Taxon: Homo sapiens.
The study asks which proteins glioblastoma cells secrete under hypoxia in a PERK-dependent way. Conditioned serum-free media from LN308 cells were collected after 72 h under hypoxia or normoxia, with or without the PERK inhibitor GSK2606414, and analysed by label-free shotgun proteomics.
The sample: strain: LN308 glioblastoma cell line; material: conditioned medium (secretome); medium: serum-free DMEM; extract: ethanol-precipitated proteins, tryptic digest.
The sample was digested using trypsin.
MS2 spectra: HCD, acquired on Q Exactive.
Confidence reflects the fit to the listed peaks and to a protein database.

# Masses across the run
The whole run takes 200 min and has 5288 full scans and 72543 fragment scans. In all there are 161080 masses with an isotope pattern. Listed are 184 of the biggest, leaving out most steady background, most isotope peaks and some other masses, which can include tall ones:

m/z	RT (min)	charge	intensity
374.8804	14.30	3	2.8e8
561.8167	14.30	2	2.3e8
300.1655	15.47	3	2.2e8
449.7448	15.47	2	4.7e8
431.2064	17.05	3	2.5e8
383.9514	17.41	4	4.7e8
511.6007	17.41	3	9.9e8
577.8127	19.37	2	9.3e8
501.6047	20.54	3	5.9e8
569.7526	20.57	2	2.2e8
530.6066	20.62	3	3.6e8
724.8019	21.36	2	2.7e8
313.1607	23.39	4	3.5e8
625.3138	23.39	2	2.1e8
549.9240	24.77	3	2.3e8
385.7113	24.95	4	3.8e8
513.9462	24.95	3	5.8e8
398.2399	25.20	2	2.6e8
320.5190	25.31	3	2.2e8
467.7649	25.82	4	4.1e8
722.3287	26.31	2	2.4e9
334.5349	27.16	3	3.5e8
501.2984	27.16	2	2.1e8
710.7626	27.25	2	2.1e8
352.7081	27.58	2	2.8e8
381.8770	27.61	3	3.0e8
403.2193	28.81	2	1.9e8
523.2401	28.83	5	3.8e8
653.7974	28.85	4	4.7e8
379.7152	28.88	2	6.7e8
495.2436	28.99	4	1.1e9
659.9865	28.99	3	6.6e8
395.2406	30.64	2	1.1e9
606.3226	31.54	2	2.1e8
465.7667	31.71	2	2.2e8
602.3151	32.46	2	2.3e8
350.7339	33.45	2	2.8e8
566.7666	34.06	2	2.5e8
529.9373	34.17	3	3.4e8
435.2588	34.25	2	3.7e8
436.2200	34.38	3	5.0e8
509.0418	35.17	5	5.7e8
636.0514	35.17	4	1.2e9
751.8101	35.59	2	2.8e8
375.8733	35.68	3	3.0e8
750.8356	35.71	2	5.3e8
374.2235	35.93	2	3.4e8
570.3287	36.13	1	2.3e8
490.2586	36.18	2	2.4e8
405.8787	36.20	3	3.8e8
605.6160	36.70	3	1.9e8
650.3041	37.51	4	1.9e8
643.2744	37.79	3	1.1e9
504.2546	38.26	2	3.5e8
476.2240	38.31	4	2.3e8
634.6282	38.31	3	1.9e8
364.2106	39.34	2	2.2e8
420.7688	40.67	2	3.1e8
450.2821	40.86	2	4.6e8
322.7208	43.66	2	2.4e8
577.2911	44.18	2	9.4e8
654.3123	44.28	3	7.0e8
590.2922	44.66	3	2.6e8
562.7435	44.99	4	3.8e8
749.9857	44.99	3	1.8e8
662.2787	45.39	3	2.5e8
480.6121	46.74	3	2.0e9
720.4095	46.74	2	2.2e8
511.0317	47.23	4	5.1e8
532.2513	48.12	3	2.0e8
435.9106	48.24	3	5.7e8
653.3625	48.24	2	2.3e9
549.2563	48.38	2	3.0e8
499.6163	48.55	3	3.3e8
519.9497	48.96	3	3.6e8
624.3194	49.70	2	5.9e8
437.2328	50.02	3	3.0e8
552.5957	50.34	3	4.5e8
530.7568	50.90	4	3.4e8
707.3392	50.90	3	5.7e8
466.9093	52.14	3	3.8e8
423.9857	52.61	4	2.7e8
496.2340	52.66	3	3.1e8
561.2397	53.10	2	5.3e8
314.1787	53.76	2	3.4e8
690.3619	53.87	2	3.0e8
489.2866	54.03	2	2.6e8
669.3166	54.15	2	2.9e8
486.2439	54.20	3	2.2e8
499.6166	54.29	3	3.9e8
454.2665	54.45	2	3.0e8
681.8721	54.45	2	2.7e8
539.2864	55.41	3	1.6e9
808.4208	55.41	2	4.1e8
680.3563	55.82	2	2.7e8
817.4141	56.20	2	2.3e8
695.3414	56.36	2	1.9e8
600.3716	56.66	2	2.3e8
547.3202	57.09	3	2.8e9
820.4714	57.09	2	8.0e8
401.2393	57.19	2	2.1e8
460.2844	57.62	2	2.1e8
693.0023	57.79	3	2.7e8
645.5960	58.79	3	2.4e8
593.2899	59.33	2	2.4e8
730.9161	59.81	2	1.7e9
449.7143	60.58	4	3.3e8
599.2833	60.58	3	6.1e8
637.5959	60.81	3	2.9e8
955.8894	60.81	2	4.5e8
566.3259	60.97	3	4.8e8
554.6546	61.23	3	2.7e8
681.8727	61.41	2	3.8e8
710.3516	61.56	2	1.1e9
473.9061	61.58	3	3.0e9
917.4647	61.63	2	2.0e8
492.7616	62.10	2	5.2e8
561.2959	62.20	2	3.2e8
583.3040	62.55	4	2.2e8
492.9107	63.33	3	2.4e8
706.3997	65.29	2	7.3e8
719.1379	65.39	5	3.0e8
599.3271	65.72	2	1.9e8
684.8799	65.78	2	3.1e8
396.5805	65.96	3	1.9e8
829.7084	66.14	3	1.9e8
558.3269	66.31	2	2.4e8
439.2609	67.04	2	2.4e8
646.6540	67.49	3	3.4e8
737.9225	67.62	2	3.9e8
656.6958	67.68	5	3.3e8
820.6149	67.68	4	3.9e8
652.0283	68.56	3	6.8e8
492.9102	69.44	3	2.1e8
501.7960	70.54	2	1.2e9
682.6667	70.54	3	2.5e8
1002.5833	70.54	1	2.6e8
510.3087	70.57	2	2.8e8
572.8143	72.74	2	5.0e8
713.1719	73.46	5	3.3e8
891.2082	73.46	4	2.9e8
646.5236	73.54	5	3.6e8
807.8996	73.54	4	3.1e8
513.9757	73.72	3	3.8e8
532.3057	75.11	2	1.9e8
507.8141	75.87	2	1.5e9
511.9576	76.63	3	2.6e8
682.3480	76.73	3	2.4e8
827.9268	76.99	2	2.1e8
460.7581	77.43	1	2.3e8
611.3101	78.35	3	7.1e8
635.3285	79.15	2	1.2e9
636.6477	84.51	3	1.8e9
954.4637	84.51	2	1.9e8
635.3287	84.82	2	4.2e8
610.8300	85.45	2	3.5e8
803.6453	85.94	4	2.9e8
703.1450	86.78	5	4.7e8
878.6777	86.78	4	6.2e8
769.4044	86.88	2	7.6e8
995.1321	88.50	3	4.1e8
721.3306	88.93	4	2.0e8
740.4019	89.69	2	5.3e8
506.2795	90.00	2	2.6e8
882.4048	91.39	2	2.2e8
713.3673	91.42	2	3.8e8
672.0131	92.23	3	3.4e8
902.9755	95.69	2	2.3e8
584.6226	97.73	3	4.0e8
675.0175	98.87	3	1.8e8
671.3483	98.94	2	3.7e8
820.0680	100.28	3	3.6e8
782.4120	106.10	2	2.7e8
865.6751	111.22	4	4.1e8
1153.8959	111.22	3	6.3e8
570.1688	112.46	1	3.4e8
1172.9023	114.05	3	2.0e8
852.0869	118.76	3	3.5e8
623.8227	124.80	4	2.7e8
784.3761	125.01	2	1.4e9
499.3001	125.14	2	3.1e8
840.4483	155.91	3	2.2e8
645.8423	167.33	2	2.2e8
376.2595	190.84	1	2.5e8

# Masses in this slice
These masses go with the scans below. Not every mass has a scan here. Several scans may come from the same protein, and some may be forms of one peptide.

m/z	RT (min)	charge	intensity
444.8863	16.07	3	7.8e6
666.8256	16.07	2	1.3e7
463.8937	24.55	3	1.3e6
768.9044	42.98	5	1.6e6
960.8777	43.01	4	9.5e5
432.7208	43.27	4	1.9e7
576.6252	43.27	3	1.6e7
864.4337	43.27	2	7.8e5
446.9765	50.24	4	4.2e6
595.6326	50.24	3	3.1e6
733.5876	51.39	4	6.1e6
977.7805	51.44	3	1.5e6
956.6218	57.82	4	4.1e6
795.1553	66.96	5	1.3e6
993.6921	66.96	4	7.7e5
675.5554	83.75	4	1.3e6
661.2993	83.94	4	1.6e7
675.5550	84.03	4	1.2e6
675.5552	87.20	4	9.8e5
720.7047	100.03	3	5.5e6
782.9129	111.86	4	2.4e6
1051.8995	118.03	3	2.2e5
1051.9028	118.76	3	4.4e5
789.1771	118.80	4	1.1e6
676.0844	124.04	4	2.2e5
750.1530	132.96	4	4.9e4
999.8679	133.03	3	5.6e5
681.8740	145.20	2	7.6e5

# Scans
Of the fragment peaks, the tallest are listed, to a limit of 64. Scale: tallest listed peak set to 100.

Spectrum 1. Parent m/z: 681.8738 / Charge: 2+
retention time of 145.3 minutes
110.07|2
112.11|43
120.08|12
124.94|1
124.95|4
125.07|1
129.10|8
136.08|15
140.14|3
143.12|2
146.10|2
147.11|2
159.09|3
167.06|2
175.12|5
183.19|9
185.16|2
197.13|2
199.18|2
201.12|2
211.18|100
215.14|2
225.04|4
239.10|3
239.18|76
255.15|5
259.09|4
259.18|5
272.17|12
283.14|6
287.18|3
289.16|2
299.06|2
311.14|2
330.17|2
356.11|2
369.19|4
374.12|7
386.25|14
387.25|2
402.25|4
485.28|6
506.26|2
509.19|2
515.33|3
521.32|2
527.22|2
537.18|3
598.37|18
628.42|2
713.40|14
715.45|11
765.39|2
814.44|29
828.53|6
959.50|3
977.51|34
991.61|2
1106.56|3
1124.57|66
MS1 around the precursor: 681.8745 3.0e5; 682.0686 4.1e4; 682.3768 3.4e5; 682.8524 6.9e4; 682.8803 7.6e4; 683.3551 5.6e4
Marked peaks: 175.12 [y1 +R], 272.17 [y2 +P], 485.28 [y4 +VN], 598.37 [y5 +L], 713.40 [y6 +D], 814.44 [y7 +T], 977.51 [y8 +Y], 1124.57 [y9 +F], 239.18 [b2 +(+26)-VL], 765.39 [b6], 255.15 [y2-NH3], 369.19 [y3-NH3], 1106.56 [y9-H2O], 211.18 [a2], 283.14 [internal-FY-CO], 311.14 [internal-FY], 330.17 [internal-TDL], 120.08 [Imm-F], 136.08 [Imm-Y]
Peptide matches:
1. (+26)-VLFYTDLVNPR: leaning
Protein: Nidogen-2 (NID2, Q14112), if the peptide is right

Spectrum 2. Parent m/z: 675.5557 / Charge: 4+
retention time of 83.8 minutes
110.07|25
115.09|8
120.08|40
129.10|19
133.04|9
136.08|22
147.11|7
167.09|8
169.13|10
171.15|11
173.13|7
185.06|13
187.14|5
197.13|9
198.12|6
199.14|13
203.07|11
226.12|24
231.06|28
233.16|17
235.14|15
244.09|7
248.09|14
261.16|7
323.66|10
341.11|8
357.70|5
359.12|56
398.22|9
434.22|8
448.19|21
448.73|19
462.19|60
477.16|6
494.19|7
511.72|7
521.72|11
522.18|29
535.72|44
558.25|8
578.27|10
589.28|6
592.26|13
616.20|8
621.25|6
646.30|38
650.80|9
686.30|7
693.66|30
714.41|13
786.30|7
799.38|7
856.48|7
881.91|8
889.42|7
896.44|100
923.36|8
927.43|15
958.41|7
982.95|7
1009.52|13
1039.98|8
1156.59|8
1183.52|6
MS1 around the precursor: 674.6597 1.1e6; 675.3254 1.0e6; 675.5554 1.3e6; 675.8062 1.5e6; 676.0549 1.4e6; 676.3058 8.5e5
Marked peaks: 147.11 [y1 +K], 398.22 [y3 +H(cam)G], 558.25 [y4 +C(cam)], 686.30 [y5 +Q], 799.38 [y6 +L], 896.44 [y7 +P], 1009.52 [y8 +I], 1156.59 [y9 +F], 927.43 [y15²⁺], 1039.98 [y17²⁺ +PQ], 693.66 [y17³⁺], 231.06 [b2 +DD], 359.12 [b3 +Q], 522.18 [b4 +Y], 621.25 [b5 +V], 129.10 [y1-H2O], 982.95 [y16-NH3²⁺], 341.11 [b3-H2O], 203.07 [a2], 494.19 [a4], 169.13 [internal-VP-CO], 197.13 [internal-VP], 198.12 [internal-PQ-CO], 226.12 [internal-PQ], 233.16 [internal-FI-CO], 244.09 [internal-DQ], 261.16 [internal-FI], 616.20 [internal-PQC(cam)DD], 110.07 [Imm-H], 120.08 [Imm-F], 133.04 [Imm-C(cam)], 136.08 [Imm-Y]
Peptide matches:
1. DDQYVPQC(cam)DDLGHFIPLQC(cam)H(cam)GK: leaning
Protein: Nidogen-2 (NID2, Q14112), if the peptide is right

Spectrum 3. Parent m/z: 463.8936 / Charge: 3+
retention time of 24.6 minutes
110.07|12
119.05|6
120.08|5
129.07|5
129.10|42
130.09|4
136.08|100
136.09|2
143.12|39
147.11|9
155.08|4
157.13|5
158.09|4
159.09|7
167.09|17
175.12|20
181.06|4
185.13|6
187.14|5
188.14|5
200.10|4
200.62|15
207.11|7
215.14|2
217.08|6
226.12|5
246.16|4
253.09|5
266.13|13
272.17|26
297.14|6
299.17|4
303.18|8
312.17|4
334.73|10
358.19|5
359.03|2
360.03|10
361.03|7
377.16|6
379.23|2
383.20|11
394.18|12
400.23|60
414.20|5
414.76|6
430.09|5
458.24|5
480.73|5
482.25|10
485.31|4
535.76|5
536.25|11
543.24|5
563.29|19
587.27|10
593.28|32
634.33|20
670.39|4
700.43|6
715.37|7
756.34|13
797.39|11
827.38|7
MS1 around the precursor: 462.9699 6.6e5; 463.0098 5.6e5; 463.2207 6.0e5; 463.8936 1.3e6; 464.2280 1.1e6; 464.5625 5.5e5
Marked peaks: 175.12 [y1 +R], 246.16 [y2 +A], 303.18 [y3 +G], 400.23 [y4 +P], 200.62 [y4²⁺], 563.29 [y5 +Y], 634.33 [y6 +A], 797.39 [y7 +Y], 266.13 [b2 +H(cam)A], 394.18 [b3 +Q], 593.28 [b5 +AQ], 297.14 [b5²⁺], 756.34 [b6 +Y], 827.38 [b7 +A], 414.20 [b7²⁺], 158.09 [y1-NH3], 383.20 [y4-NH3], 377.16 [b3-NH3], 167.09 [a1], 129.07 [internal-GA], 155.08 [internal-PG], 200.10 [internal-AQ], 226.12 [internal-PGA], 110.07 [Imm-H], 136.08 [Imm-Y]
Peptide matches:
1. H(cam)AQAQYAYPGAR: tentative
2. (cam)-HAQAQYAYPGAR: doubtful
Too few site-determining ions to place the modification firmly.
Protein: Nidogen-2 (NID2, Q14112), if the peptide is right

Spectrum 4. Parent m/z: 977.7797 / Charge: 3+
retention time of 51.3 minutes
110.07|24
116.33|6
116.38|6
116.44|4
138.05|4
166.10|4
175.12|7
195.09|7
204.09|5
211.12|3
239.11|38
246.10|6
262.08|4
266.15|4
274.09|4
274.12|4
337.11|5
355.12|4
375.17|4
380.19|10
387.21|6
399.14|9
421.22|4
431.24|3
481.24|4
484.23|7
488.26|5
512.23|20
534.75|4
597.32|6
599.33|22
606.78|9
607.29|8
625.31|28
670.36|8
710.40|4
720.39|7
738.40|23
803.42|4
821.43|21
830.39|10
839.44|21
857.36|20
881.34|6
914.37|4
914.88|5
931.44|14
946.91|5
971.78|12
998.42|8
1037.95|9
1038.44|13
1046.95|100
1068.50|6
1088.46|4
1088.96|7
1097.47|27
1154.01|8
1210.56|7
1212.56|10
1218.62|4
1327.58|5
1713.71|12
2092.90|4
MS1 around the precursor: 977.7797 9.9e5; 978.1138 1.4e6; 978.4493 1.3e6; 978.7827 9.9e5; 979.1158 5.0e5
Marked peaks: 175.12 [y1 +R], 431.24 [y4 +GQA], 599.33 [y6 +PA], 670.36 [y7 +A], 830.39 [y8 +C(cam)], 931.44 [y9 +T], 1068.50 [y10 +H], 534.75 [y10²⁺], 1212.56 [y12 +GS], 606.78 [y12²⁺], 1327.58 [y13 +D], 1713.71 [y16 +PC(cam)E], 857.36 [y16²⁺], 914.37 [y17²⁺ +N], 998.42 [y19²⁺ +PA], 2092.90 [y20 +P], 1046.95 [y20²⁺], 1097.47 [y21²⁺ +T], 1154.01 [y22²⁺ +I], 1210.56 [y23²⁺ +L], 239.11 [b2 +HT], 399.14 [b3 +C(cam)], 512.23 [b4 +I], 625.31 [b5 +L], 738.40 [b6 +I], 839.44 [b7 +T], 1037.95 [y20-H2O²⁺], 1038.44 [y20-NH3²⁺], 1088.46 [y21-H2O²⁺], 1088.96 [y21-NH3²⁺], 720.39 [b6-H2O], 821.43 [b7-H2O], 211.12 [a2], 484.23 [a4], 597.32 [a5], 710.40 [a6], 971.78 [precursor-H2O³⁺], 262.08 [internal-TC(cam)], 266.15 [internal-PPA], 274.12 [internal-C(cam)I], 375.17 [internal-TC(cam)I], 380.19 [internal-PPAN], 387.21 [internal-C(cam)IL], 488.26 [internal-TC(cam)IL], 110.07 [Imm-H], 914.88 [y17²⁺ iso1]
Peptide matches:
1. HTC(cam)ILITPPANPC(cam)EDGSHTC(cam)APAGQAR: confident
Protein: Nidogen-2 (NID2, Q14112)

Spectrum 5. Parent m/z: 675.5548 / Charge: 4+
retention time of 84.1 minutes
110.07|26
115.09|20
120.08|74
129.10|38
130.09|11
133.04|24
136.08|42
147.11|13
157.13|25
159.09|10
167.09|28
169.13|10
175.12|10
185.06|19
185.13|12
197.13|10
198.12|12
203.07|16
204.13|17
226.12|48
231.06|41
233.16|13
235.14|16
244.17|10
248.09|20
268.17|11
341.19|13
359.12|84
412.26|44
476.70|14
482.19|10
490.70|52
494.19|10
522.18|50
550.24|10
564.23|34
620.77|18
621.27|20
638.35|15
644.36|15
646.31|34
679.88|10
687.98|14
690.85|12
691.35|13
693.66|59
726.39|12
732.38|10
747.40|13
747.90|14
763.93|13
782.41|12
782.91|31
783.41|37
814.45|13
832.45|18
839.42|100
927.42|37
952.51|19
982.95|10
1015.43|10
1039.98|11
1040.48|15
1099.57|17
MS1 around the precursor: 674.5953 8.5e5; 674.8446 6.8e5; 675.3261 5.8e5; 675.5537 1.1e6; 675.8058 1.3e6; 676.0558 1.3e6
Marked peaks: 147.11 [y1 +K], 204.13 [y2 +G], 341.19 [y3 +H], 839.42 [y7], 952.51 [y8 +I], 1099.57 [y9 +F], 732.38 [y12²⁺ +LGH(cam)], 927.42 [y15²⁺ +C(cam)DD], 1039.98 [y17²⁺ +PQ], 693.66 [y17³⁺], 231.06 [b2 +DD], 359.12 [b3 +Q], 522.18 [b4 +Y], 129.10 [y1-H2O], 130.09 [y1-NH3], 982.95 [y16-NH3²⁺], 203.07 [a2], 494.19 [a4], 169.13 [internal-VP-CO], 197.13 [internal-VP], 198.12 [internal-PQ-CO], 226.12 [internal-PQ], 110.07 [Imm-H], 120.08 [Imm-F], 133.04 [Imm-C(cam)], 136.08 [Imm-Y], 1040.48 [y17²⁺ iso1]
Peptide matches:
1. DDQYVPQC(cam)DDLGH(cam)FIPLQC(cam)HGK: leaning
Protein: Nidogen-2 (NID2, Q14112), if the peptide is right

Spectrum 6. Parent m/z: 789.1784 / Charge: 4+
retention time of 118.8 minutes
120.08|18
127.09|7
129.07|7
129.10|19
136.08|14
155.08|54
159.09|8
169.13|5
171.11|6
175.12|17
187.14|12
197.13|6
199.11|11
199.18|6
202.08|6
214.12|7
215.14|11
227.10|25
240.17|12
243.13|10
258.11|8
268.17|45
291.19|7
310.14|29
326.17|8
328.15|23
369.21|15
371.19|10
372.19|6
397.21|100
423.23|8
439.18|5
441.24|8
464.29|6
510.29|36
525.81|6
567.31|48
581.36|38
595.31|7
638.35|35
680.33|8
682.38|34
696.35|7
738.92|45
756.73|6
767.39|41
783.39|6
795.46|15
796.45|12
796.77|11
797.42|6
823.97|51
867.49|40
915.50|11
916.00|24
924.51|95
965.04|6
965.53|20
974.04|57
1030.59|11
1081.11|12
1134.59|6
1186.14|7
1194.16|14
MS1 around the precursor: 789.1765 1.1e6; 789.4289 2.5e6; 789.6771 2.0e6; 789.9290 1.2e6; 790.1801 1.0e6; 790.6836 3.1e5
Marked peaks: 175.12 [y1 +R], 581.36 [y4 +HIR], 291.19 [y4²⁺], 525.81 [y9²⁺], 682.38 [y12²⁺ +SPE], 738.92 [y13²⁺ +I], 795.46 [y14²⁺ +L], 823.97 [y15²⁺ +G], 867.49 [y16²⁺ +S], 924.51 [y17²⁺ +N], 974.04 [y18²⁺ +V], 1030.59 [y19²⁺ +I], 1081.11 [y20²⁺ +T], 1194.16 [y22²⁺ +PE], 155.08 [b2 +(+26)-AG], 268.17 [b3 +L], 397.21 [b4 +E], 510.29 [b5 +L], 567.31 [b6 +G], 638.35 [b7 +A], 767.39 [b8 +E], 915.50 [y17-H2O²⁺], 916.00 [y17-NH3²⁺], 965.04 [y18-H2O²⁺], 965.53 [y18-NH3²⁺], 127.09 [a2], 240.17 [a3], 369.21 [a4], 129.07 [internal-GA], 171.11 [internal-GL], 187.14 [internal-TI-CO], 197.13 [internal-TI-H2O], 199.11 [internal-EP-CO], 202.08 [internal-NS], 214.12 [internal-VN], 215.14 [internal-TI], 227.10 [internal-EP], 243.13 [internal-LE], 258.11 [internal-GAE], 310.14 [internal-PET-H2O], 328.15 [internal-PET], 371.19 [internal-ELGA], 372.19 [internal-NSGL], 441.24 [internal-PETI]
Peptide matches:
1. (+26)-AGLELGAEPETIVNSGLISPEGLAIDHIRR: fairly confident
Protein: Nidogen-2 (NID2, Q14112)

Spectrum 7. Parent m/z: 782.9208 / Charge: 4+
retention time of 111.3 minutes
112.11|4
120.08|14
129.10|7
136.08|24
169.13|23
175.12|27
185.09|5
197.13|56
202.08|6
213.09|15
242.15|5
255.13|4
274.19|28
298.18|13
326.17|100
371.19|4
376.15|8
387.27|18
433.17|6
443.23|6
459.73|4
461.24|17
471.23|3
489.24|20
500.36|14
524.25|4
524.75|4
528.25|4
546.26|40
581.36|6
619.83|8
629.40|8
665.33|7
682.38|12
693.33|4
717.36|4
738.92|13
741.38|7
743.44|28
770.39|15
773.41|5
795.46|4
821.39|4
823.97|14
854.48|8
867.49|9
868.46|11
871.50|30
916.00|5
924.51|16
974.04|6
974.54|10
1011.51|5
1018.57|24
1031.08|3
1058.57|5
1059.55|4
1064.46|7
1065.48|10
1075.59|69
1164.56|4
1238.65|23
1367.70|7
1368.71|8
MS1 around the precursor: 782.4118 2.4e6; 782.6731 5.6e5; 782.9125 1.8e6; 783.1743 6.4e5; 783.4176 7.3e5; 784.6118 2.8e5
Marked peaks: 175.12 [y1 +R], 581.36 [y4 +HIR], 682.38 [y12²⁺], 738.92 [y13²⁺ +I], 795.46 [y14²⁺ +L], 823.97 [y15²⁺ +G], 867.49 [y16²⁺ +S], 974.54 [y18²⁺ +VN(deam)], 1031.08 [y19²⁺ +I], 242.15 [b3 +AGL], 371.19 [b4 +E], 741.38 [b8], 916.00 [y17-H2O²⁺]
Peptide matches:
1. AGLELGAEPETIVN(deam)SGLISPEGLAIDHIRR: doubtful
Protein: Nidogen-2 (NID2, Q14112), if the peptide is right

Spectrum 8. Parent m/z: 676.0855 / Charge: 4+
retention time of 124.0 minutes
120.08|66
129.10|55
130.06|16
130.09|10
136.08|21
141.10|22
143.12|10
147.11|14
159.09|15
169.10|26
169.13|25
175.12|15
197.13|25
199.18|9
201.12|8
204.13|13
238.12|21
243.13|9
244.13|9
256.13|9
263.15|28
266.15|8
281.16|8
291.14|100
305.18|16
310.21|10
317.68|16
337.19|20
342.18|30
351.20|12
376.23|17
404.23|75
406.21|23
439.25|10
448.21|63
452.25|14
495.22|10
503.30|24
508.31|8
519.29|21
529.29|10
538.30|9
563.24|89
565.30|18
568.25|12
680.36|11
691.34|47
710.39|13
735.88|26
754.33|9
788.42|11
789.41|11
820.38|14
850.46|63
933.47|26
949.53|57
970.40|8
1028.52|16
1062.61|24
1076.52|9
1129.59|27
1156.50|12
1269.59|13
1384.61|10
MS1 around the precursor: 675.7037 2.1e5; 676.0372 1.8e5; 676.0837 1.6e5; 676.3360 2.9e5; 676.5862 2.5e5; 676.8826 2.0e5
Marked peaks: 175.12 [y1 +R], 448.21 [y4 +GSE], 563.24 [y5 +D], 789.41 [y7 +LL], 1076.52 [y10 +ESA], 568.25 [b4], 754.33 [b5 +W], 970.40 [b7 +TD], 1156.50 [b9 +SV], 1269.59 [b10 +L], 1384.61 [b11 +D], 136.08 [Imm-Y], 159.09 [Imm-W]
Peptide matches:
1. RTM(ox)YWTDSVLDKIESALLDGSER: confident
Protein: Nidogen-2 (NID2, Q14112)

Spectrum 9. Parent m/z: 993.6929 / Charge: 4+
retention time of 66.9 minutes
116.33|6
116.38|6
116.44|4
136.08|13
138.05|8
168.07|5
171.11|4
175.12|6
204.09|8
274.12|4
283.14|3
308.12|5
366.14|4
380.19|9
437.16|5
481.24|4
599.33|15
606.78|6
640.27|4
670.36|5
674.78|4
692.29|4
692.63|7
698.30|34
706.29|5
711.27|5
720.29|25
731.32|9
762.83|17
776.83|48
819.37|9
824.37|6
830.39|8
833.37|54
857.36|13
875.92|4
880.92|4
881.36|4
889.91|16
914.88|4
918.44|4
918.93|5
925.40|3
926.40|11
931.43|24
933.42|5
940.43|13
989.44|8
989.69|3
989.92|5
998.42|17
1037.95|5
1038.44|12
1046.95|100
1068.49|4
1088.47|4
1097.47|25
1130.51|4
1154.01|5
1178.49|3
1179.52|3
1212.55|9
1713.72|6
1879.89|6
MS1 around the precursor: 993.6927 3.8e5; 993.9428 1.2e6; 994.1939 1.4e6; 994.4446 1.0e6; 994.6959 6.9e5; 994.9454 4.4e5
Relative to scan 4, this peptide measures about 1040.43 Da heavier. Recurring here: scan 4's y12, y12²⁺, y16, y16²⁺, y19²⁺, y20²⁺, y21²⁺ and y22²⁺.
Marked peaks: 175.12 [y1 +R], 599.33 [y6], 670.36 [y7 +A], 830.39 [y8 +C(cam)], 931.43 [y9 +T], 1068.49 [y10 +H], 1212.55 [y12 +GS], 606.78 [y12²⁺], 1713.72 [y16], 857.36 [y16²⁺], 998.42 [y19²⁺ +PAN], 1046.95 [y20²⁺ +P], 698.30 [y20³⁺], 1097.47 [y21²⁺ +T], 1154.01 [y22²⁺ +I], 308.12 [b3 +SGY], 437.16 [b4 +E], 1178.49 [b10], 640.27 [b11²⁺ +T], 720.29 [b12²⁺ +C(cam)], 776.83 [b13²⁺ +I], 833.37 [b14²⁺ +L], 889.91 [b15²⁺ +I], 940.43 [b16²⁺ +T], 1037.95 [y20-H2O²⁺], 1038.44 [y20-NH3²⁺], 1088.47 [y21-H2O²⁺], 711.27 [b12-H2O²⁺], 824.37 [b14-H2O²⁺], 274.12 [internal-C(cam)I], 283.14 [internal-PAN], 380.19 [internal-PPAN], 136.08 [Imm-Y]
Peptide matches:
1. SGYEFADDRHTC(cam)ILITPPANPC(cam)EDGSHTC(cam)APAGQAR: confident
Protein: Nidogen-2 (NID2, Q14112)

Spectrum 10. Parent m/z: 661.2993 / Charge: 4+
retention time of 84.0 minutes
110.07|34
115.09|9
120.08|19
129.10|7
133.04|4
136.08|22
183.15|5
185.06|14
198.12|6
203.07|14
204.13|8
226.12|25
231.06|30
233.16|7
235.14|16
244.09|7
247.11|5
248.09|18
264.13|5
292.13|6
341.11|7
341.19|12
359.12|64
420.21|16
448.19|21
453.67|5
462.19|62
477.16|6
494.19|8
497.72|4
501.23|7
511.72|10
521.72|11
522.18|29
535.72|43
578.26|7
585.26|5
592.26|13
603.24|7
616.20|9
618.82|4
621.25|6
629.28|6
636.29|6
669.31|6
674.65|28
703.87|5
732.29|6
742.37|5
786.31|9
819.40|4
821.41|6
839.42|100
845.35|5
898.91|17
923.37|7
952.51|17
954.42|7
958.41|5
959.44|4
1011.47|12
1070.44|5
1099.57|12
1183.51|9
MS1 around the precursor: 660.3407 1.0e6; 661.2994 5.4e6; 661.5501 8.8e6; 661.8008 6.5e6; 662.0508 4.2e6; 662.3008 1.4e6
Marked peaks: 204.13 [y2 +GK], 341.19 [y3 +H], 629.28 [y5 +QC(cam)], 742.37 [y6 +L], 839.42 [y7 +P], 420.21 [y7²⁺], 952.51 [y8 +I], 1099.57 [y9 +F], 618.82 [y10²⁺ +H], 703.87 [y12²⁺ +LG], 898.91 [y15²⁺ +C(cam)DD], 1011.47 [y17²⁺ +PQ], 674.65 [y17³⁺], 231.06 [b2 +DD], 359.12 [b3 +Q], 522.18 [b4 +Y], 621.25 [b5 +V], 129.10 [y1-H2O], 954.42 [y16-NH3²⁺], 341.11 [b3-H2O], 603.24 [b5-H2O], 203.07 [a2], 494.19 [a4], 198.12 [internal-PQ-CO], 226.12 [internal-PQ], 244.09 [internal-DQ], 264.13 [internal-QY-CO], 292.13 [internal-QY], 616.20 [internal-PQC(cam)DD], 636.29 [internal-PLQC(cam)H], 110.07 [Imm-H], 120.08 [Imm-F], 133.04 [Imm-C(cam)], 136.08 [Imm-Y]
Peptide matches:
1. DDQYVPQC(cam)DDLGHFIPLQC(cam)HGK: confident
Protein: Nidogen-2 (NID2, Q14112)

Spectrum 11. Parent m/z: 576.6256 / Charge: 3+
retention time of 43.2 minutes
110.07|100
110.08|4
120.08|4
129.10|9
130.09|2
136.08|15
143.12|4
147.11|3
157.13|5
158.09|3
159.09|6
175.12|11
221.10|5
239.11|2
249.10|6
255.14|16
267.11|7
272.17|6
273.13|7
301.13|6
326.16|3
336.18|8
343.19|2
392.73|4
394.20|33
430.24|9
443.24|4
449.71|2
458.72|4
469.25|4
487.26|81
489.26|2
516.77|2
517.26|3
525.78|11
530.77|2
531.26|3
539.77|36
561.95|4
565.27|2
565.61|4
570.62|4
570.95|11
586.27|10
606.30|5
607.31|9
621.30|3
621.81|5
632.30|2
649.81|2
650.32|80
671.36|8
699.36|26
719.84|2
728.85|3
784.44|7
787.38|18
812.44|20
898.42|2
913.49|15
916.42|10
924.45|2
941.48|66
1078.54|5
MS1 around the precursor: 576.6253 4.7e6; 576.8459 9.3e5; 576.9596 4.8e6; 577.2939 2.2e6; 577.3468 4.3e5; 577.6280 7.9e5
Marked peaks: 175.12 [y1 +R], 272.17 [y2 +P], 430.24 [y4 +GT], 487.26 [y5 +G], 650.32 [y6 +Y], 787.38 [y7 +H], 394.20 [y7²⁺], 916.42 [y8 +E], 458.72 [y8²⁺], 343.19 [b2 +WR], 586.27 [b4 +EN], 699.36 [b5 +L], 812.44 [b6 +L], 941.48 [b7 +E], 1078.54 [b8 +H], 539.77 [b8²⁺], 621.30 [b9²⁺ +Y], 649.81 [b10²⁺ +G], 728.85 [b12²⁺ +GT], 158.09 [y1-NH3], 255.14 [y2-NH3], 469.25 [y5-H2O], 898.42 [y8-H2O], 449.71 [y8-H2O²⁺], 326.16 [b2-NH3], 924.45 [b7-NH3], 530.77 [b8-H2O²⁺], 531.26 [b8-NH3²⁺], 719.84 [b12-H2O²⁺], 671.36 [a5], 784.44 [a6], 913.49 [a7], 570.62 [precursor-H2O³⁺], 570.95 [precursor-NH3³⁺], 239.11 [internal-EH-CO], 249.10 [internal-EH-H2O], 267.11 [internal-EH], 273.13 [internal-HY-CO], 301.13 [internal-HY], 110.07 [Imm-H], 136.08 [Imm-Y], 159.09 [Imm-W], 621.81 [b9²⁺ iso1]
Peptide matches:
1. WRENLLEHYGGTPR: confident
Protein: Nidogen-2 (NID2, Q14112)

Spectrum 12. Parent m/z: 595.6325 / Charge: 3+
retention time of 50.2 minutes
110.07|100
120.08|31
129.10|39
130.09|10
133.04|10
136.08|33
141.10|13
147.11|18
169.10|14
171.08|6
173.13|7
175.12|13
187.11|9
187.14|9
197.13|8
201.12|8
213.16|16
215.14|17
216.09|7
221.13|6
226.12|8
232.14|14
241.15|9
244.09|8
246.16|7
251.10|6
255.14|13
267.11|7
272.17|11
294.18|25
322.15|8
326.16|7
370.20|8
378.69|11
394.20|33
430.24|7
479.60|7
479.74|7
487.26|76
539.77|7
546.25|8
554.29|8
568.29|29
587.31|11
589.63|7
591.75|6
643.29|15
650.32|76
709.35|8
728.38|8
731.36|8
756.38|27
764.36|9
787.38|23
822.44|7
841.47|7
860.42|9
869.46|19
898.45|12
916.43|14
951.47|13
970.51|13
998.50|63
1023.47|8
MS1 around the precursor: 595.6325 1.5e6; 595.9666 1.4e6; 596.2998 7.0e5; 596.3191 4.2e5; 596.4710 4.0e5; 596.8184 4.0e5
Compared with scan 11, the neutral mass is about 57.02 Da heavier. Recurring here: scan 11's y1, y2, y4, y5, y6, y7, y7²⁺ and y8. Moved by the same mass, divided by the ion's charge: that scan's b4 to 643.29, b5 to 756.38, b6 to 869.46, b7 to 998.50, b8²⁺ to 568.29.
Marked peaks: 175.12 [y1 +R], 272.17 [y2 +P], 430.24 [y4 +GT], 487.26 [y5 +G], 650.32 [y6 +Y], 787.38 [y7 +H], 394.20 [y7²⁺], 916.43 [y8 +E], 643.29 [b4], 322.15 [b4²⁺], 756.38 [b5 +L], 378.69 [b5²⁺], 869.46 [b6 +L], 998.50 [b7 +E], 568.29 [b8²⁺ +H], 255.14 [y2-NH3], 728.38 [a5], 841.47 [a6], 970.51 [a7], 589.63 [precursor-H2O³⁺], 244.09 [internal-EN], 267.11 [internal-EH], 110.07 [Imm-H], 136.08 [Imm-Y]
Peptide matches:
1. (cam)-WRENLLEHYGGTPR: tentative
2. WRE(cam)NLLEHYGGTPR: doubtful
Too few site-determining ions to place the modification firmly.
Protein: Nidogen-2 (NID2, Q14112), if the peptide is right

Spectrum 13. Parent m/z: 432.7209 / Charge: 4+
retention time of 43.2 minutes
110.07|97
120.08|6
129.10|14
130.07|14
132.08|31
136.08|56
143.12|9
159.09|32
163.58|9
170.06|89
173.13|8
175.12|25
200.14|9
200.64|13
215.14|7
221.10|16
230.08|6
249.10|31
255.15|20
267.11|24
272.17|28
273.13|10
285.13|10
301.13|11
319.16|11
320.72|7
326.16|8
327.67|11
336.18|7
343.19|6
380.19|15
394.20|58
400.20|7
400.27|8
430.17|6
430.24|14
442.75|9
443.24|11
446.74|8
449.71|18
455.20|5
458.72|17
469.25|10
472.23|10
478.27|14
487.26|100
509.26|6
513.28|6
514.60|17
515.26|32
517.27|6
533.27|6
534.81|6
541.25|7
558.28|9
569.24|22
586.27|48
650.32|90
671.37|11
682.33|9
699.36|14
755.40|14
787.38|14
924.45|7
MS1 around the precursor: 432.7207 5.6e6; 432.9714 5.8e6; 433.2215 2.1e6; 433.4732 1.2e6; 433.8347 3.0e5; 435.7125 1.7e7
The same neutral mass as scan 11, in a different charge state and at about the same time. The peaks in common include scan 11's y1, y2, y4, y5, y6, y7, y7²⁺ and y8²⁺.
Marked peaks: 175.12 [y1 +R], 272.17 [y2 +P], 430.24 [y4 +GT], 487.26 [y5 +G], 650.32 [y6 +Y], 787.38 [y7 +H], 394.20 [y7²⁺], 458.72 [y8²⁺ +E], 515.26 [y9²⁺ +L], 514.60 [y13³⁺], 343.19 [b2 +WR], 472.23 [b3 +E], 586.27 [b4 +N], 699.36 [b5 +L], 255.15 [y2-NH3], 469.25 [y5-H2O], 449.71 [y8-H2O²⁺], 326.16 [b2-NH3], 163.58 [b2-NH3²⁺], 455.20 [b3-NH3], 569.24 [b4-NH3], 285.13 [b4-NH3²⁺], 682.33 [b5-NH3], 924.45 [b7-NH3], 558.28 [a4], 671.37 [a5], 249.10 [internal-EH-H2O], 267.11 [internal-EH], 273.13 [internal-HY-CO], 301.13 [internal-HY], 380.19 [internal-LEH], 400.20 [internal-REN], 430.17 [internal-EHY], 513.28 [internal-RENL], 110.07 [Imm-H], 136.08 [Imm-Y], 159.09 [Imm-W]
Peptide matches:
1. WRENLLEHYGGTPR: confident
Protein: Nidogen-2 (NID2, Q14112)

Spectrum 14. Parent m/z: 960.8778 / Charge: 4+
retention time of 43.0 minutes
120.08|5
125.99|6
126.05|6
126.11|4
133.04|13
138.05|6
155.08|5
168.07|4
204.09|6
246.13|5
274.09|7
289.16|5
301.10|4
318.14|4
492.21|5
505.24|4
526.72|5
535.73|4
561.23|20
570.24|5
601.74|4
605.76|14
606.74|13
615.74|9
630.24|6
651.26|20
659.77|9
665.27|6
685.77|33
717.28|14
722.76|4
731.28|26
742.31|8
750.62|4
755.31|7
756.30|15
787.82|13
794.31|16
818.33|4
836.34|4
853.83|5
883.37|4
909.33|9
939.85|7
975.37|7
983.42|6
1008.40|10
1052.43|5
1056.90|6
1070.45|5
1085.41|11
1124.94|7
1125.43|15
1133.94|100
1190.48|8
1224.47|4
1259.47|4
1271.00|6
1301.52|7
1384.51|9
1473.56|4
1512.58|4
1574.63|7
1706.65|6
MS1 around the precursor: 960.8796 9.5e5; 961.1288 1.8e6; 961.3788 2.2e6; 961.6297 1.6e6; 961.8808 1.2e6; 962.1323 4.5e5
Marked peaks: 289.16 [y2 +NR], 505.24 [y4 +SE], 665.27 [y5 +C(cam)], 794.31 [y6 +E], 909.33 [y7 +D], 1008.40 [y8 +V], 1224.47 [y10 +TD], 1384.51 [y11 +C(cam)], 1512.58 [y12 +Q], 1706.65 [y14 +GH], 853.83 [y14²⁺], 939.85 [y16²⁺ +GD], 975.37 [y17²⁺ +A], 1056.90 [y18²⁺ +Y], 1085.41 [y19²⁺ +G], 1133.94 [y20²⁺ +P], 756.30 [y20³⁺], 1190.48 [y21²⁺ +L], 836.34 [b8], 983.42 [b9 +F], 492.21 [b9²⁺], 1070.45 [b10 +S], 535.73 [b10²⁺], 615.74 [b11²⁺ +C(cam)], 1301.52 [b12 +A], 651.26 [b12²⁺], 731.28 [b13²⁺ +C(cam)], 1574.63 [b14 +L], 787.82 [b14²⁺], 1124.94 [y20-H2O²⁺], 1125.43 [y20-NH3²⁺], 818.33 [b8-H2O], 1052.43 [b10-H2O], 526.72 [b10-H2O²⁺], 606.74 [b11-H2O²⁺], 133.04 [a1], 155.08 [internal-PG], 318.14 [internal-PGY], 561.23 [internal-PGYAGD], 120.08 [Imm-F]
Peptide matches:
1. C(cam)VHHGGSTFSC(cam)AC(cam)LPGYAGDGHQC(cam)TDVDEC(cam)SENR: confident
Protein: Nidogen-2 (NID2, Q14112)

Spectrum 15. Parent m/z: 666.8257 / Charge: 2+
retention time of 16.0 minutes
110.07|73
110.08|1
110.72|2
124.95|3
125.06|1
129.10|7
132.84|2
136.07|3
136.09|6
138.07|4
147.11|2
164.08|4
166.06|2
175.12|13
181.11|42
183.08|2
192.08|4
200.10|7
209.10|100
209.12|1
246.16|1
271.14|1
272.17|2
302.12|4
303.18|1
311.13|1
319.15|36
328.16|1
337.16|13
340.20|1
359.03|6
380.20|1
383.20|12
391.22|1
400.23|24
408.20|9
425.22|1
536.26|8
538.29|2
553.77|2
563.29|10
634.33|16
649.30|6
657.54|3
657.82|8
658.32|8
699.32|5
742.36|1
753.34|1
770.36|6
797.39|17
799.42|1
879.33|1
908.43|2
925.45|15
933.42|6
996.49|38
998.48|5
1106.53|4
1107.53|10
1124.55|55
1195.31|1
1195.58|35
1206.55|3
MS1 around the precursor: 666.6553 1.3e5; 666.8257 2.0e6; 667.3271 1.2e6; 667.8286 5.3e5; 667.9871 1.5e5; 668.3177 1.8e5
Marked peaks: 175.12 [y1 +R], 246.16 [y2 +A], 303.18 [y3 +G], 400.23 [y4 +P], 563.29 [y5 +Y], 634.33 [y6 +A], 797.39 [y7 +Y], 925.45 [y8 +Q], 996.49 [y9 +A], 1124.55 [y10 +Q], 1195.58 [y11 +A], 209.10 [b2 +HA], 337.16 [b3 +Q], 408.20 [b4 +A], 536.26 [b5 +Q], 699.32 [b6 +Y], 770.36 [b7 +A], 933.42 [b8 +Y], 383.20 [y4-NH3], 1107.53 [y10-NH3], 319.15 [b3-H2O], 181.11 [a2], 380.20 [a4], 742.36 [a7], 657.82 [precursor-H2O²⁺], 658.32 [precursor-NH3²⁺], 200.10 [internal-AQ], 271.14 [internal-AQA], 328.16 [internal-QAQ], 110.07 [Imm-H], 136.07 [Imm-Y]
Peptide matches:
1. HAQAQYAYPGAR: confident
Protein: Nidogen-2 (NID2, Q14112)

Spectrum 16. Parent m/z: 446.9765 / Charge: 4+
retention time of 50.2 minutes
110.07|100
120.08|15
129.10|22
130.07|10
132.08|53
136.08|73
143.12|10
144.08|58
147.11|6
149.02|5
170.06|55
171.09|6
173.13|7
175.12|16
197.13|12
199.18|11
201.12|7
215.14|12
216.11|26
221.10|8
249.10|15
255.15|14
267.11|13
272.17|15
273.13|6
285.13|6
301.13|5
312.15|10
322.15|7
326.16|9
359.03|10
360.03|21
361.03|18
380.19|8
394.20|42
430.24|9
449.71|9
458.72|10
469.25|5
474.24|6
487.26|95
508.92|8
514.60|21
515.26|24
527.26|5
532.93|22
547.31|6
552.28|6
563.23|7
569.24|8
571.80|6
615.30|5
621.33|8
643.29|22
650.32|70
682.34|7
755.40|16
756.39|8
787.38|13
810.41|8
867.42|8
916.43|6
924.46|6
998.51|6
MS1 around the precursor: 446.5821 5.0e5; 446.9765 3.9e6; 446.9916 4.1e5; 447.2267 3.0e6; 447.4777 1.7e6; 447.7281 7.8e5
Marked peaks: 175.12 [y1 +R], 272.17 [y2 +P], 430.24 [y4 +GT], 487.26 [y5 +G], 650.32 [y6 +Y], 787.38 [y7 +H], 394.20 [y7²⁺], 916.43 [y8 +E], 458.72 [y8²⁺], 515.26 [y9²⁺ +L], 571.80 [y10²⁺ +L], 514.60 [y13³⁺ +REN], 643.29 [b4], 322.15 [b4²⁺], 998.51 [b7 +LLE], 255.15 [y2-NH3], 469.25 [y5-H2O], 449.71 [y8-H2O²⁺], 216.11 [a1], 615.30 [a4], 249.10 [internal-EH-H2O], 267.11 [internal-EH], 273.13 [internal-HY-CO], 301.13 [internal-HY], 380.19 [internal-LEH], 110.07 [Imm-H], 136.08 [Imm-Y]
Peptide matches:
1. (cam)-WRENLLEHYGGTPR: doubtful
2. WRE(cam)NLLEHYGGTPR: doubtful
Too few site-determining ions to place the modification firmly.
Protein: Nidogen-2 (NID2, Q14112), if the peptide is right

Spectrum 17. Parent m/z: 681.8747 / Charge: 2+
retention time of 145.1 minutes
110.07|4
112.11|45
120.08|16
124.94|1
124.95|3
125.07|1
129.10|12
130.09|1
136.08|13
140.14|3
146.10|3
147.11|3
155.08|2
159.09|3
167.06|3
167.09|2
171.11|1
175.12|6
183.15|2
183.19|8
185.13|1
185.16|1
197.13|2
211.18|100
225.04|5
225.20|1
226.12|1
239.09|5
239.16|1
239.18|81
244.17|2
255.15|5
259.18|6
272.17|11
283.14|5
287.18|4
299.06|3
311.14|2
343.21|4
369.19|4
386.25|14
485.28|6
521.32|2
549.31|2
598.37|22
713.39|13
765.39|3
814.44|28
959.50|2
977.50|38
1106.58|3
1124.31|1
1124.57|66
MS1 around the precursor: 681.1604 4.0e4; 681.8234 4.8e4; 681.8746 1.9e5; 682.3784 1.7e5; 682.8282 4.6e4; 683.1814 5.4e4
Marked peaks: 175.12 [y1 +R], 272.17 [y2 +P], 485.28 [y4 +VN], 598.37 [y5 +L], 713.39 [y6 +D], 814.44 [y7 +T], 977.50 [y8 +Y], 1124.57 [y9 +F], 239.18 [b2 +(+26)-VL], 549.31 [b4 +FY], 255.15 [y2-NH3], 369.19 [y3-NH3], 959.50 [y8-H2O], 211.18 [a2], 521.32 [a4], 283.14 [internal-FY-CO], 311.14 [internal-FY], 120.08 [Imm-F], 136.08 [Imm-Y]
Peptide matches:
1. (+26)-VLFYTDLVNPR: leaning
Protein: Nidogen-2 (NID2, Q14112), if the peptide is right

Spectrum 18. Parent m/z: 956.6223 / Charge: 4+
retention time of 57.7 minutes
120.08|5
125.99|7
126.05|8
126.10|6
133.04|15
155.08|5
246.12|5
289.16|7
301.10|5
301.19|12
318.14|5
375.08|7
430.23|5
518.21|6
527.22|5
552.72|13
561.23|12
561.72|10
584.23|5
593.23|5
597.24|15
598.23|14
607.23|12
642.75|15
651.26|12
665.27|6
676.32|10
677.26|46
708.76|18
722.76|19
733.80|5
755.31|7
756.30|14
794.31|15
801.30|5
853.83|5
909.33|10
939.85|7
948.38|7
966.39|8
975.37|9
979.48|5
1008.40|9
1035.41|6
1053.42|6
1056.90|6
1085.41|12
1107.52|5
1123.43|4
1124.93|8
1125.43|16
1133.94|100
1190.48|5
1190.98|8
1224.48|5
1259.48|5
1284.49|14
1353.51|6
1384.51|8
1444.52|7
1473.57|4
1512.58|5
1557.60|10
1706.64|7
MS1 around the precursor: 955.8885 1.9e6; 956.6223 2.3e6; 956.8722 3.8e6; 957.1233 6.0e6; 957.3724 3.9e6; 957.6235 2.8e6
Relative to scan 14, this peptide measures about 17.02 Da lighter. The peaks in common include that scan's y14²⁺, y16²⁺, y17²⁺, y18²⁺, y19²⁺, y20²⁺, y20³⁺ and y21²⁺. Moved by the same mass, divided by the ion's charge: that scan's b9 to 966.39, b10 to 1053.42, b10²⁺ to 527.22, b11²⁺ to 607.23, b12 to 1284.49.
Marked peaks: 289.16 [y2 +NR], 665.27 [y5 +C(cam)SE], 794.31 [y6 +E], 909.33 [y7 +D], 1008.40 [y8 +V], 1123.43 [y9 +D], 1224.48 [y10 +T], 1384.51 [y11 +C(cam)], 1512.58 [y12 +Q], 1706.64 [y14 +GH], 853.83 [y14²⁺], 939.85 [y16²⁺ +GD], 975.37 [y17²⁺ +A], 1056.90 [y18²⁺ +Y], 1085.41 [y19²⁺ +G], 1133.94 [y20²⁺ +P], 756.30 [y20³⁺], 1190.48 [y21²⁺ +L], 966.39 [b9], 1053.42 [b10 +S], 527.22 [b10²⁺], 607.23 [b11²⁺ +C(cam)], 1284.49 [b12 +A], 642.75 [b12²⁺], 1444.52 [b13 +C(cam)], 722.76 [b13²⁺], 1557.60 [b14 +L], 1124.93 [y20-H2O²⁺], 1125.43 [y20-NH3²⁺], 801.30 [b8-H2O], 948.38 [b9-H2O], 1035.41 [b10-H2O], 518.21 [b10-H2O²⁺], 598.23 [b11-H2O²⁺], 318.14 [internal-PGY], 561.23 [internal-PGYAGD], 120.08 [Imm-F], 1190.98 [y21²⁺ iso1]
Peptide matches:
1. C(pyrocam)VHHGGSTFSC(cam)AC(cam)LPGYAGDGHQC(cam)TDVDEC(cam)SENR: leaning
Protein: Nidogen-2 (NID2, Q14112), if the peptide is right

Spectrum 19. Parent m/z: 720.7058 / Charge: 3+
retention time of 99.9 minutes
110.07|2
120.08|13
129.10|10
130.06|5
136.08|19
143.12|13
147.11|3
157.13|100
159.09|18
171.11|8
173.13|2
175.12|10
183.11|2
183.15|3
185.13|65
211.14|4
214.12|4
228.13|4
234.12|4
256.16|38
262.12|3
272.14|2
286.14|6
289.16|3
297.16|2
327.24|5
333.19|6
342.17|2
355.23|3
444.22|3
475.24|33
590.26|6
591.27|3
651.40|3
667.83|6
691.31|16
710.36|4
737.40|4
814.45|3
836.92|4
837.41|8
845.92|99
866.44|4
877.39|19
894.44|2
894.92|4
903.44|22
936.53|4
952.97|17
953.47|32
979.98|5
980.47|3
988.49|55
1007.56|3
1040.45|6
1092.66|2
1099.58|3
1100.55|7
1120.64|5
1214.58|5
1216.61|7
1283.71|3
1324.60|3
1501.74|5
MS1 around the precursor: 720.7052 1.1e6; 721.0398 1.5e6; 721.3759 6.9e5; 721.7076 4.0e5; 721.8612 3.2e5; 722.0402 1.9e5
Marked peaks: 175.12 [y1 +R], 289.16 [y2 +N], 475.24 [y3 +W], 691.31 [y5 +TD], 877.39 [y6 +W], 1040.45 [y7 +Y], 1324.60 [y10 +GNL], 845.92 [y13²⁺ +PIR], 903.44 [y14²⁺ +D], 952.97 [y15²⁺ +V], 988.49 [y16²⁺ +A], 185.13 [b2 +AI], 256.16 [b3 +A], 355.23 [b4 +V], 1007.56 [b10], 1120.64 [b11 +L], 1283.71 [b12 +Y], 272.14 [y2-NH3], 836.92 [y13-H2O²⁺], 837.41 [y13-NH3²⁺], 894.44 [y14-H2O²⁺], 894.92 [y14-NH3²⁺], 979.98 [y16-NH3²⁺], 157.13 [a2], 327.24 [a4], 143.12 [internal-AV-CO], 171.11 [internal-AV], 183.15 [internal-PI-CO], 211.14 [internal-PI], 228.13 [internal-NL], 286.14 [internal-AVD], 136.08 [Imm-Y], 159.09 [Imm-W], 953.47 [y15²⁺ iso1]
Peptide matches:
1. AIAVDPIRGNLYWTDWNR: confident
Protein: Nidogen-2 (NID2, Q14112)

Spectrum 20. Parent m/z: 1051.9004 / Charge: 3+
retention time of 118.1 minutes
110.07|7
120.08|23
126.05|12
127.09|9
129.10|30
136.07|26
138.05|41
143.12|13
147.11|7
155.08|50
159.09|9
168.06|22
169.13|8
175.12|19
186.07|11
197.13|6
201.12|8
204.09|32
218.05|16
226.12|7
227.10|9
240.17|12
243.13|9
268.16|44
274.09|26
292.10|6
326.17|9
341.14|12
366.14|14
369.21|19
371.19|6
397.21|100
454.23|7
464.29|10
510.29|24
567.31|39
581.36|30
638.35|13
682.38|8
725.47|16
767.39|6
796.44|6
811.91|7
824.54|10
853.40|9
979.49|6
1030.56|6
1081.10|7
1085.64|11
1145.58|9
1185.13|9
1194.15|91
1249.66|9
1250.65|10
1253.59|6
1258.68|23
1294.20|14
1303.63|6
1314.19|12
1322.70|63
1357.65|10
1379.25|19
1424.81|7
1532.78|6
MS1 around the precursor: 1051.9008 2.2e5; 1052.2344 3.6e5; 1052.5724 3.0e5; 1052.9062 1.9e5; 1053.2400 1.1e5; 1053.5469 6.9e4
Marked peaks: 175.12 [y1 +R], 581.36 [y4 +HIR], 682.38 [y12²⁺], 1081.10 [y20²⁺], 1194.15 [y22²⁺ +PE], 1258.68 [y23²⁺ +E], 1294.20 [y24²⁺ +A], 1322.70 [y25²⁺ +G], 1379.25 [y26²⁺ +L], 155.08 [b2 +(+26)-AG], 268.16 [b3 +L], 397.21 [b4 +E], 510.29 [b5 +L], 567.31 [b6 +G], 638.35 [b7 +A], 767.39 [b8 +E], 1185.13 [y22-H2O²⁺], 1249.66 [y23-H2O²⁺], 1314.19 [y25-NH3²⁺], 127.09 [a2], 240.17 [a3], 369.21 [a4], 201.12 [internal-IS], 227.10 [internal-EP], 371.19 [internal-ELGA], 110.07 [Imm-H]
Peptide matches:
1. (+26)-AGLELGAEPETIVNSGLISPEGLAIDHIRR: tentative
Protein: Nidogen-2 (NID2, Q14112), if the peptide is right

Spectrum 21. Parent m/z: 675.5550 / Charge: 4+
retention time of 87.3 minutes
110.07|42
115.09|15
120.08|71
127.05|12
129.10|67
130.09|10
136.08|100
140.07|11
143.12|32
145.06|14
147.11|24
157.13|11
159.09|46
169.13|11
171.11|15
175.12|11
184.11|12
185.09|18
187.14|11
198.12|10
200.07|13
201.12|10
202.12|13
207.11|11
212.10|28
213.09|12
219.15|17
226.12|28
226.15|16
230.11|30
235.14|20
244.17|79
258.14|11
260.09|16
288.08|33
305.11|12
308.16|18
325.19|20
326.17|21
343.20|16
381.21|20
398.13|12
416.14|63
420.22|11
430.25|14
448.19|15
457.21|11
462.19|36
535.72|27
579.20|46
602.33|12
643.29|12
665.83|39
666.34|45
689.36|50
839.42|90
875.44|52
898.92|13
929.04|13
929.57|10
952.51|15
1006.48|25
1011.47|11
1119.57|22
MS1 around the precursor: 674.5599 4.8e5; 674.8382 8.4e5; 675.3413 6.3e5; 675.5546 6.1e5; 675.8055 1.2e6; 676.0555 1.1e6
Marked peaks: 147.11 [y1 +K], 839.42 [y7], 420.22 [y7²⁺], 952.51 [y8 +I], 898.92 [y15²⁺], 1011.47 [y17²⁺ +PQ], 288.08 [b2 +(cam)-DD], 416.14 [b3 +Q], 579.20 [b4 +Y], 129.10 [y1-H2O], 130.09 [y1-NH3], 398.13 [b3-H2O], 145.06 [a1], 260.09 [a2], 325.19 [internal-VPQ], 110.07 [Imm-H], 120.08 [Imm-F], 136.08 [Imm-Y]
Peptide matches:
1. (cam)-DDQYVPQC(cam)DDLGHFIPLQC(cam)HGK: doubtful
Protein: Nidogen-2 (NID2, Q14112), if the peptide is right

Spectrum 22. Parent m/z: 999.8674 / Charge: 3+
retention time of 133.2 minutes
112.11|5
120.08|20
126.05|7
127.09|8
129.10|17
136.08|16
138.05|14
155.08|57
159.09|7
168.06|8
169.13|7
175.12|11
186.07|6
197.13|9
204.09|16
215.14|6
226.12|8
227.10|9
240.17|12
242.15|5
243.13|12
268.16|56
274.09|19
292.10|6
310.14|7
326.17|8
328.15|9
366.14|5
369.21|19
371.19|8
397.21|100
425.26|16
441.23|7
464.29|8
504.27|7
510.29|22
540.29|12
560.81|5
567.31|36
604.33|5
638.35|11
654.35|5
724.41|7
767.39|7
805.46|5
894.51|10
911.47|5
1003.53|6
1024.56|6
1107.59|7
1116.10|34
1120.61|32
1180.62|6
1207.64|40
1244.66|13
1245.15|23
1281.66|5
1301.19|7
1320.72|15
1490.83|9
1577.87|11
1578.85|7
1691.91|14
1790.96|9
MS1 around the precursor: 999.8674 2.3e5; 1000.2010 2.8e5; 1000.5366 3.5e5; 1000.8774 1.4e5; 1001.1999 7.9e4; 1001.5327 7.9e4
Against scan 6, the neutral mass is about 156.10 Da lighter. The peaks in common include scan 6's b2, b3, b4, b5, b6, b7, b8 and y1. Moved by the same mass, divided by the ion's charge: that scan's y4 to 425.26 (y3 here), y12²⁺ to 604.33 (y11²⁺ here), y22²⁺ to 1116.10 (y21²⁺ here).
Marked peaks: 175.12 [y1 +R], 425.26 [y3 +HI], 724.41 [y6 +AID], 894.51 [y8 +GL], 1120.61 [y10 +PE], 560.81 [y10²⁺], 604.33 [y11²⁺ +S], 1320.72 [y12 +I], 1490.83 [y14 +GL], 1577.87 [y15 +S], 1691.91 [y16 +N], 1116.10 [y21²⁺], 1180.62 [y22²⁺ +E], 1244.66 [y24²⁺ +GA], 1301.19 [y25²⁺ +L], 155.08 [b2 +(+26)-AG], 268.16 [b3 +L], 397.21 [b4 +E], 510.29 [b5 +L], 567.31 [b6 +G], 638.35 [b7 +A], 767.39 [b8 +E], 1107.59 [y21-NH3²⁺], 127.09 [a2], 240.17 [a3], 369.21 [a4], 197.13 [internal-TI-H2O], 215.14 [internal-TI], 227.10 [internal-EP], 242.15 [internal-LGA], 243.13 [internal-LE], 310.14 [internal-PET-H2O], 328.15 [internal-PET], 371.19 [internal-ELGA], 441.23 [internal-PETI], 1245.15 [y24²⁺ iso1]
Peptide matches:
1. (+26)-AGLELGAEPETIVNSGLISPEGLAIDHIR: fairly confident
Protein: Nidogen-2 (NID2, Q14112)

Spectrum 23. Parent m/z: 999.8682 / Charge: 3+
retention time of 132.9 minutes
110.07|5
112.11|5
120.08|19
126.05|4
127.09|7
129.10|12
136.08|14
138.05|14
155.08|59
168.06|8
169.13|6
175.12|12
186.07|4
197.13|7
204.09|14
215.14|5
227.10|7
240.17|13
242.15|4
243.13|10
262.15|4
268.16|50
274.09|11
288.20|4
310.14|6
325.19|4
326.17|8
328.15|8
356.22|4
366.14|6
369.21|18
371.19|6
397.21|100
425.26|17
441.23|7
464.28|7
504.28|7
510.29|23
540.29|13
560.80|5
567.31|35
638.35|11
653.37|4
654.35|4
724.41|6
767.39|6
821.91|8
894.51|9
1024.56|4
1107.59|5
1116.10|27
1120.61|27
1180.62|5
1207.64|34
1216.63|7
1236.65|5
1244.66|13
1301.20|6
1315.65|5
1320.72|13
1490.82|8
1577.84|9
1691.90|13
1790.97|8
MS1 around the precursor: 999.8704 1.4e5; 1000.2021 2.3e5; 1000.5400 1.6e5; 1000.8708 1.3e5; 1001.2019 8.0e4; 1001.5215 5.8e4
The same precursor as scan 22 and at about the same time. The peaks in common include scan 22's y12, y14, y15, y16, y21²⁺, y22²⁺, y24²⁺ and y25²⁺.
Marked peaks: 175.12 [y1 +R], 288.20 [y2 +I], 425.26 [y3 +H], 540.29 [y4 +D], 653.37 [y5 +I], 724.41 [y6 +A], 894.51 [y8 +GL], 1120.61 [y10 +PE], 560.80 [y10²⁺], 1320.72 [y12 +IS], 1490.82 [y14 +GL], 1577.84 [y15 +S], 1691.90 [y16 +N], 1116.10 [y21²⁺], 1180.62 [y22²⁺ +E], 1244.66 [y24²⁺ +GA], 1301.20 [y25²⁺ +L], 155.08 [b2 +(+26)-AG], 268.16 [b3 +L], 397.21 [b4 +E], 510.29 [b5 +L], 567.31 [b6 +G], 638.35 [b7 +A], 767.39 [b8 +E], 1107.59 [y21-NH3²⁺], 127.09 [a2], 240.17 [a3], 369.21 [a4], 197.13 [internal-TI-H2O], 215.14 [internal-TI], 227.10 [internal-EP], 242.15 [internal-LGA], 243.13 [internal-LE], 310.14 [internal-PET-H2O], 328.15 [internal-PET], 356.22 [internal-LEL], 371.19 [internal-ELGA], 441.23 [internal-PETI], 110.07 [Imm-H]
Peptide matches:
1. (+26)-AGLELGAEPETIVNSGLISPEGLAIDHIR: fairly confident
Protein: Nidogen-2 (NID2, Q14112)

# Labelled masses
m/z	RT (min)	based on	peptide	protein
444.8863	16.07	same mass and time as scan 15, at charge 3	HAQAQYAYPGAR	NID2
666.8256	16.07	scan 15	HAQAQYAYPGAR	NID2
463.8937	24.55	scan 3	H(cam)AQAQYAYPGAR (only a guess)	NID2, if the peptide is right
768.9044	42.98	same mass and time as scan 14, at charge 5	C(cam)VHHGGSTFSC(cam)AC(cam)LPGYAGDGHQC(cam)TDVDEC(cam)SENR	NID2
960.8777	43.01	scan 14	C(cam)VHHGGSTFSC(cam)AC(cam)LPGYAGDGHQC(cam)TDVDEC(cam)SENR	NID2
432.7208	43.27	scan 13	WRENLLEHYGGTPR	NID2
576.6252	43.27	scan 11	WRENLLEHYGGTPR	NID2
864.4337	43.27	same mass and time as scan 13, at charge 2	WRENLLEHYGGTPR	NID2
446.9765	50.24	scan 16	(cam)-WRENLLEHYGGTPR (only a guess)	NID2, if the peptide is right
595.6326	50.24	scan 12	(cam)-WRENLLEHYGGTPR (uncertain)	NID2, if the peptide is right
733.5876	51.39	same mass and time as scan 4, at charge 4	HTC(cam)ILITPPANPC(cam)EDGSHTC(cam)APAGQAR	NID2
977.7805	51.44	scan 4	HTC(cam)ILITPPANPC(cam)EDGSHTC(cam)APAGQAR	NID2
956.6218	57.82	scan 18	C(pyrocam)VHHGGSTFSC(cam)AC(cam)LPGYAGDGHQC(cam)TDVDEC(cam)SENR (uncertain)	NID2, if the peptide is right
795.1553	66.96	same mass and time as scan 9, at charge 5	SGYEFADDRHTC(cam)ILITPPANPC(cam)EDGSHTC(cam)APAGQAR	NID2
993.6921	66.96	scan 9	SGYEFADDRHTC(cam)ILITPPANPC(cam)EDGSHTC(cam)APAGQAR	NID2
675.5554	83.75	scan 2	DDQYVPQC(cam)DDLGHFIPLQC(cam)H(cam)GK (uncertain)	NID2, if the peptide is right
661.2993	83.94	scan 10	DDQYVPQC(cam)DDLGHFIPLQC(cam)HGK	NID2
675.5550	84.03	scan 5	DDQYVPQC(cam)DDLGH(cam)FIPLQC(cam)HGK (uncertain)	NID2, if the peptide is right
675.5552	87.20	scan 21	(cam)-DDQYVPQC(cam)DDLGHFIPLQC(cam)HGK (only a guess)	NID2, if the peptide is right
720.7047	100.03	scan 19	AIAVDPIRGNLYWTDWNR	NID2
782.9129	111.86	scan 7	AGLELGAEPETIVN(deam)SGLISPEGLAIDHIRR (only a guess)	NID2, if the peptide is right
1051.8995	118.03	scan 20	(+26)-AGLELGAEPETIVNSGLISPEGLAIDHIRR (only a guess)	NID2, if the peptide is right
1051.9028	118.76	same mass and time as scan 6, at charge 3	(+26)-AGLELGAEPETIVNSGLISPEGLAIDHIRR	NID2
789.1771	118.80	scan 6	(+26)-AGLELGAEPETIVNSGLISPEGLAIDHIRR	NID2
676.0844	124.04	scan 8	RTM(ox)YWTDSVLDKIESALLDGSER	NID2
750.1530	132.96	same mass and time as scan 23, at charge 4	(+26)-AGLELGAEPETIVNSGLISPEGLAIDHIR	NID2
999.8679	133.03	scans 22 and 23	(+26)-AGLELGAEPETIVNSGLISPEGLAIDHIR	NID2
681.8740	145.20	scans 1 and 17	(+26)-VLFYTDLVNPR (uncertain)	NID2, if the peptide is right

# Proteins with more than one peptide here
- Scans 4, 6, 8, 9, 10, 11, 13, 14, 15, 19, 22 and 23: 10 peptides of Nidogen-2 (NID2, Q14112). These scans cover residues 831-900, 946-957, 1022-1057, 1169-1220 and 1233-1250 of its 1375 residues. Scans 1, 2, 3, 5, 7, 12, 16, 17, 18, 20 and 21 may belong here too.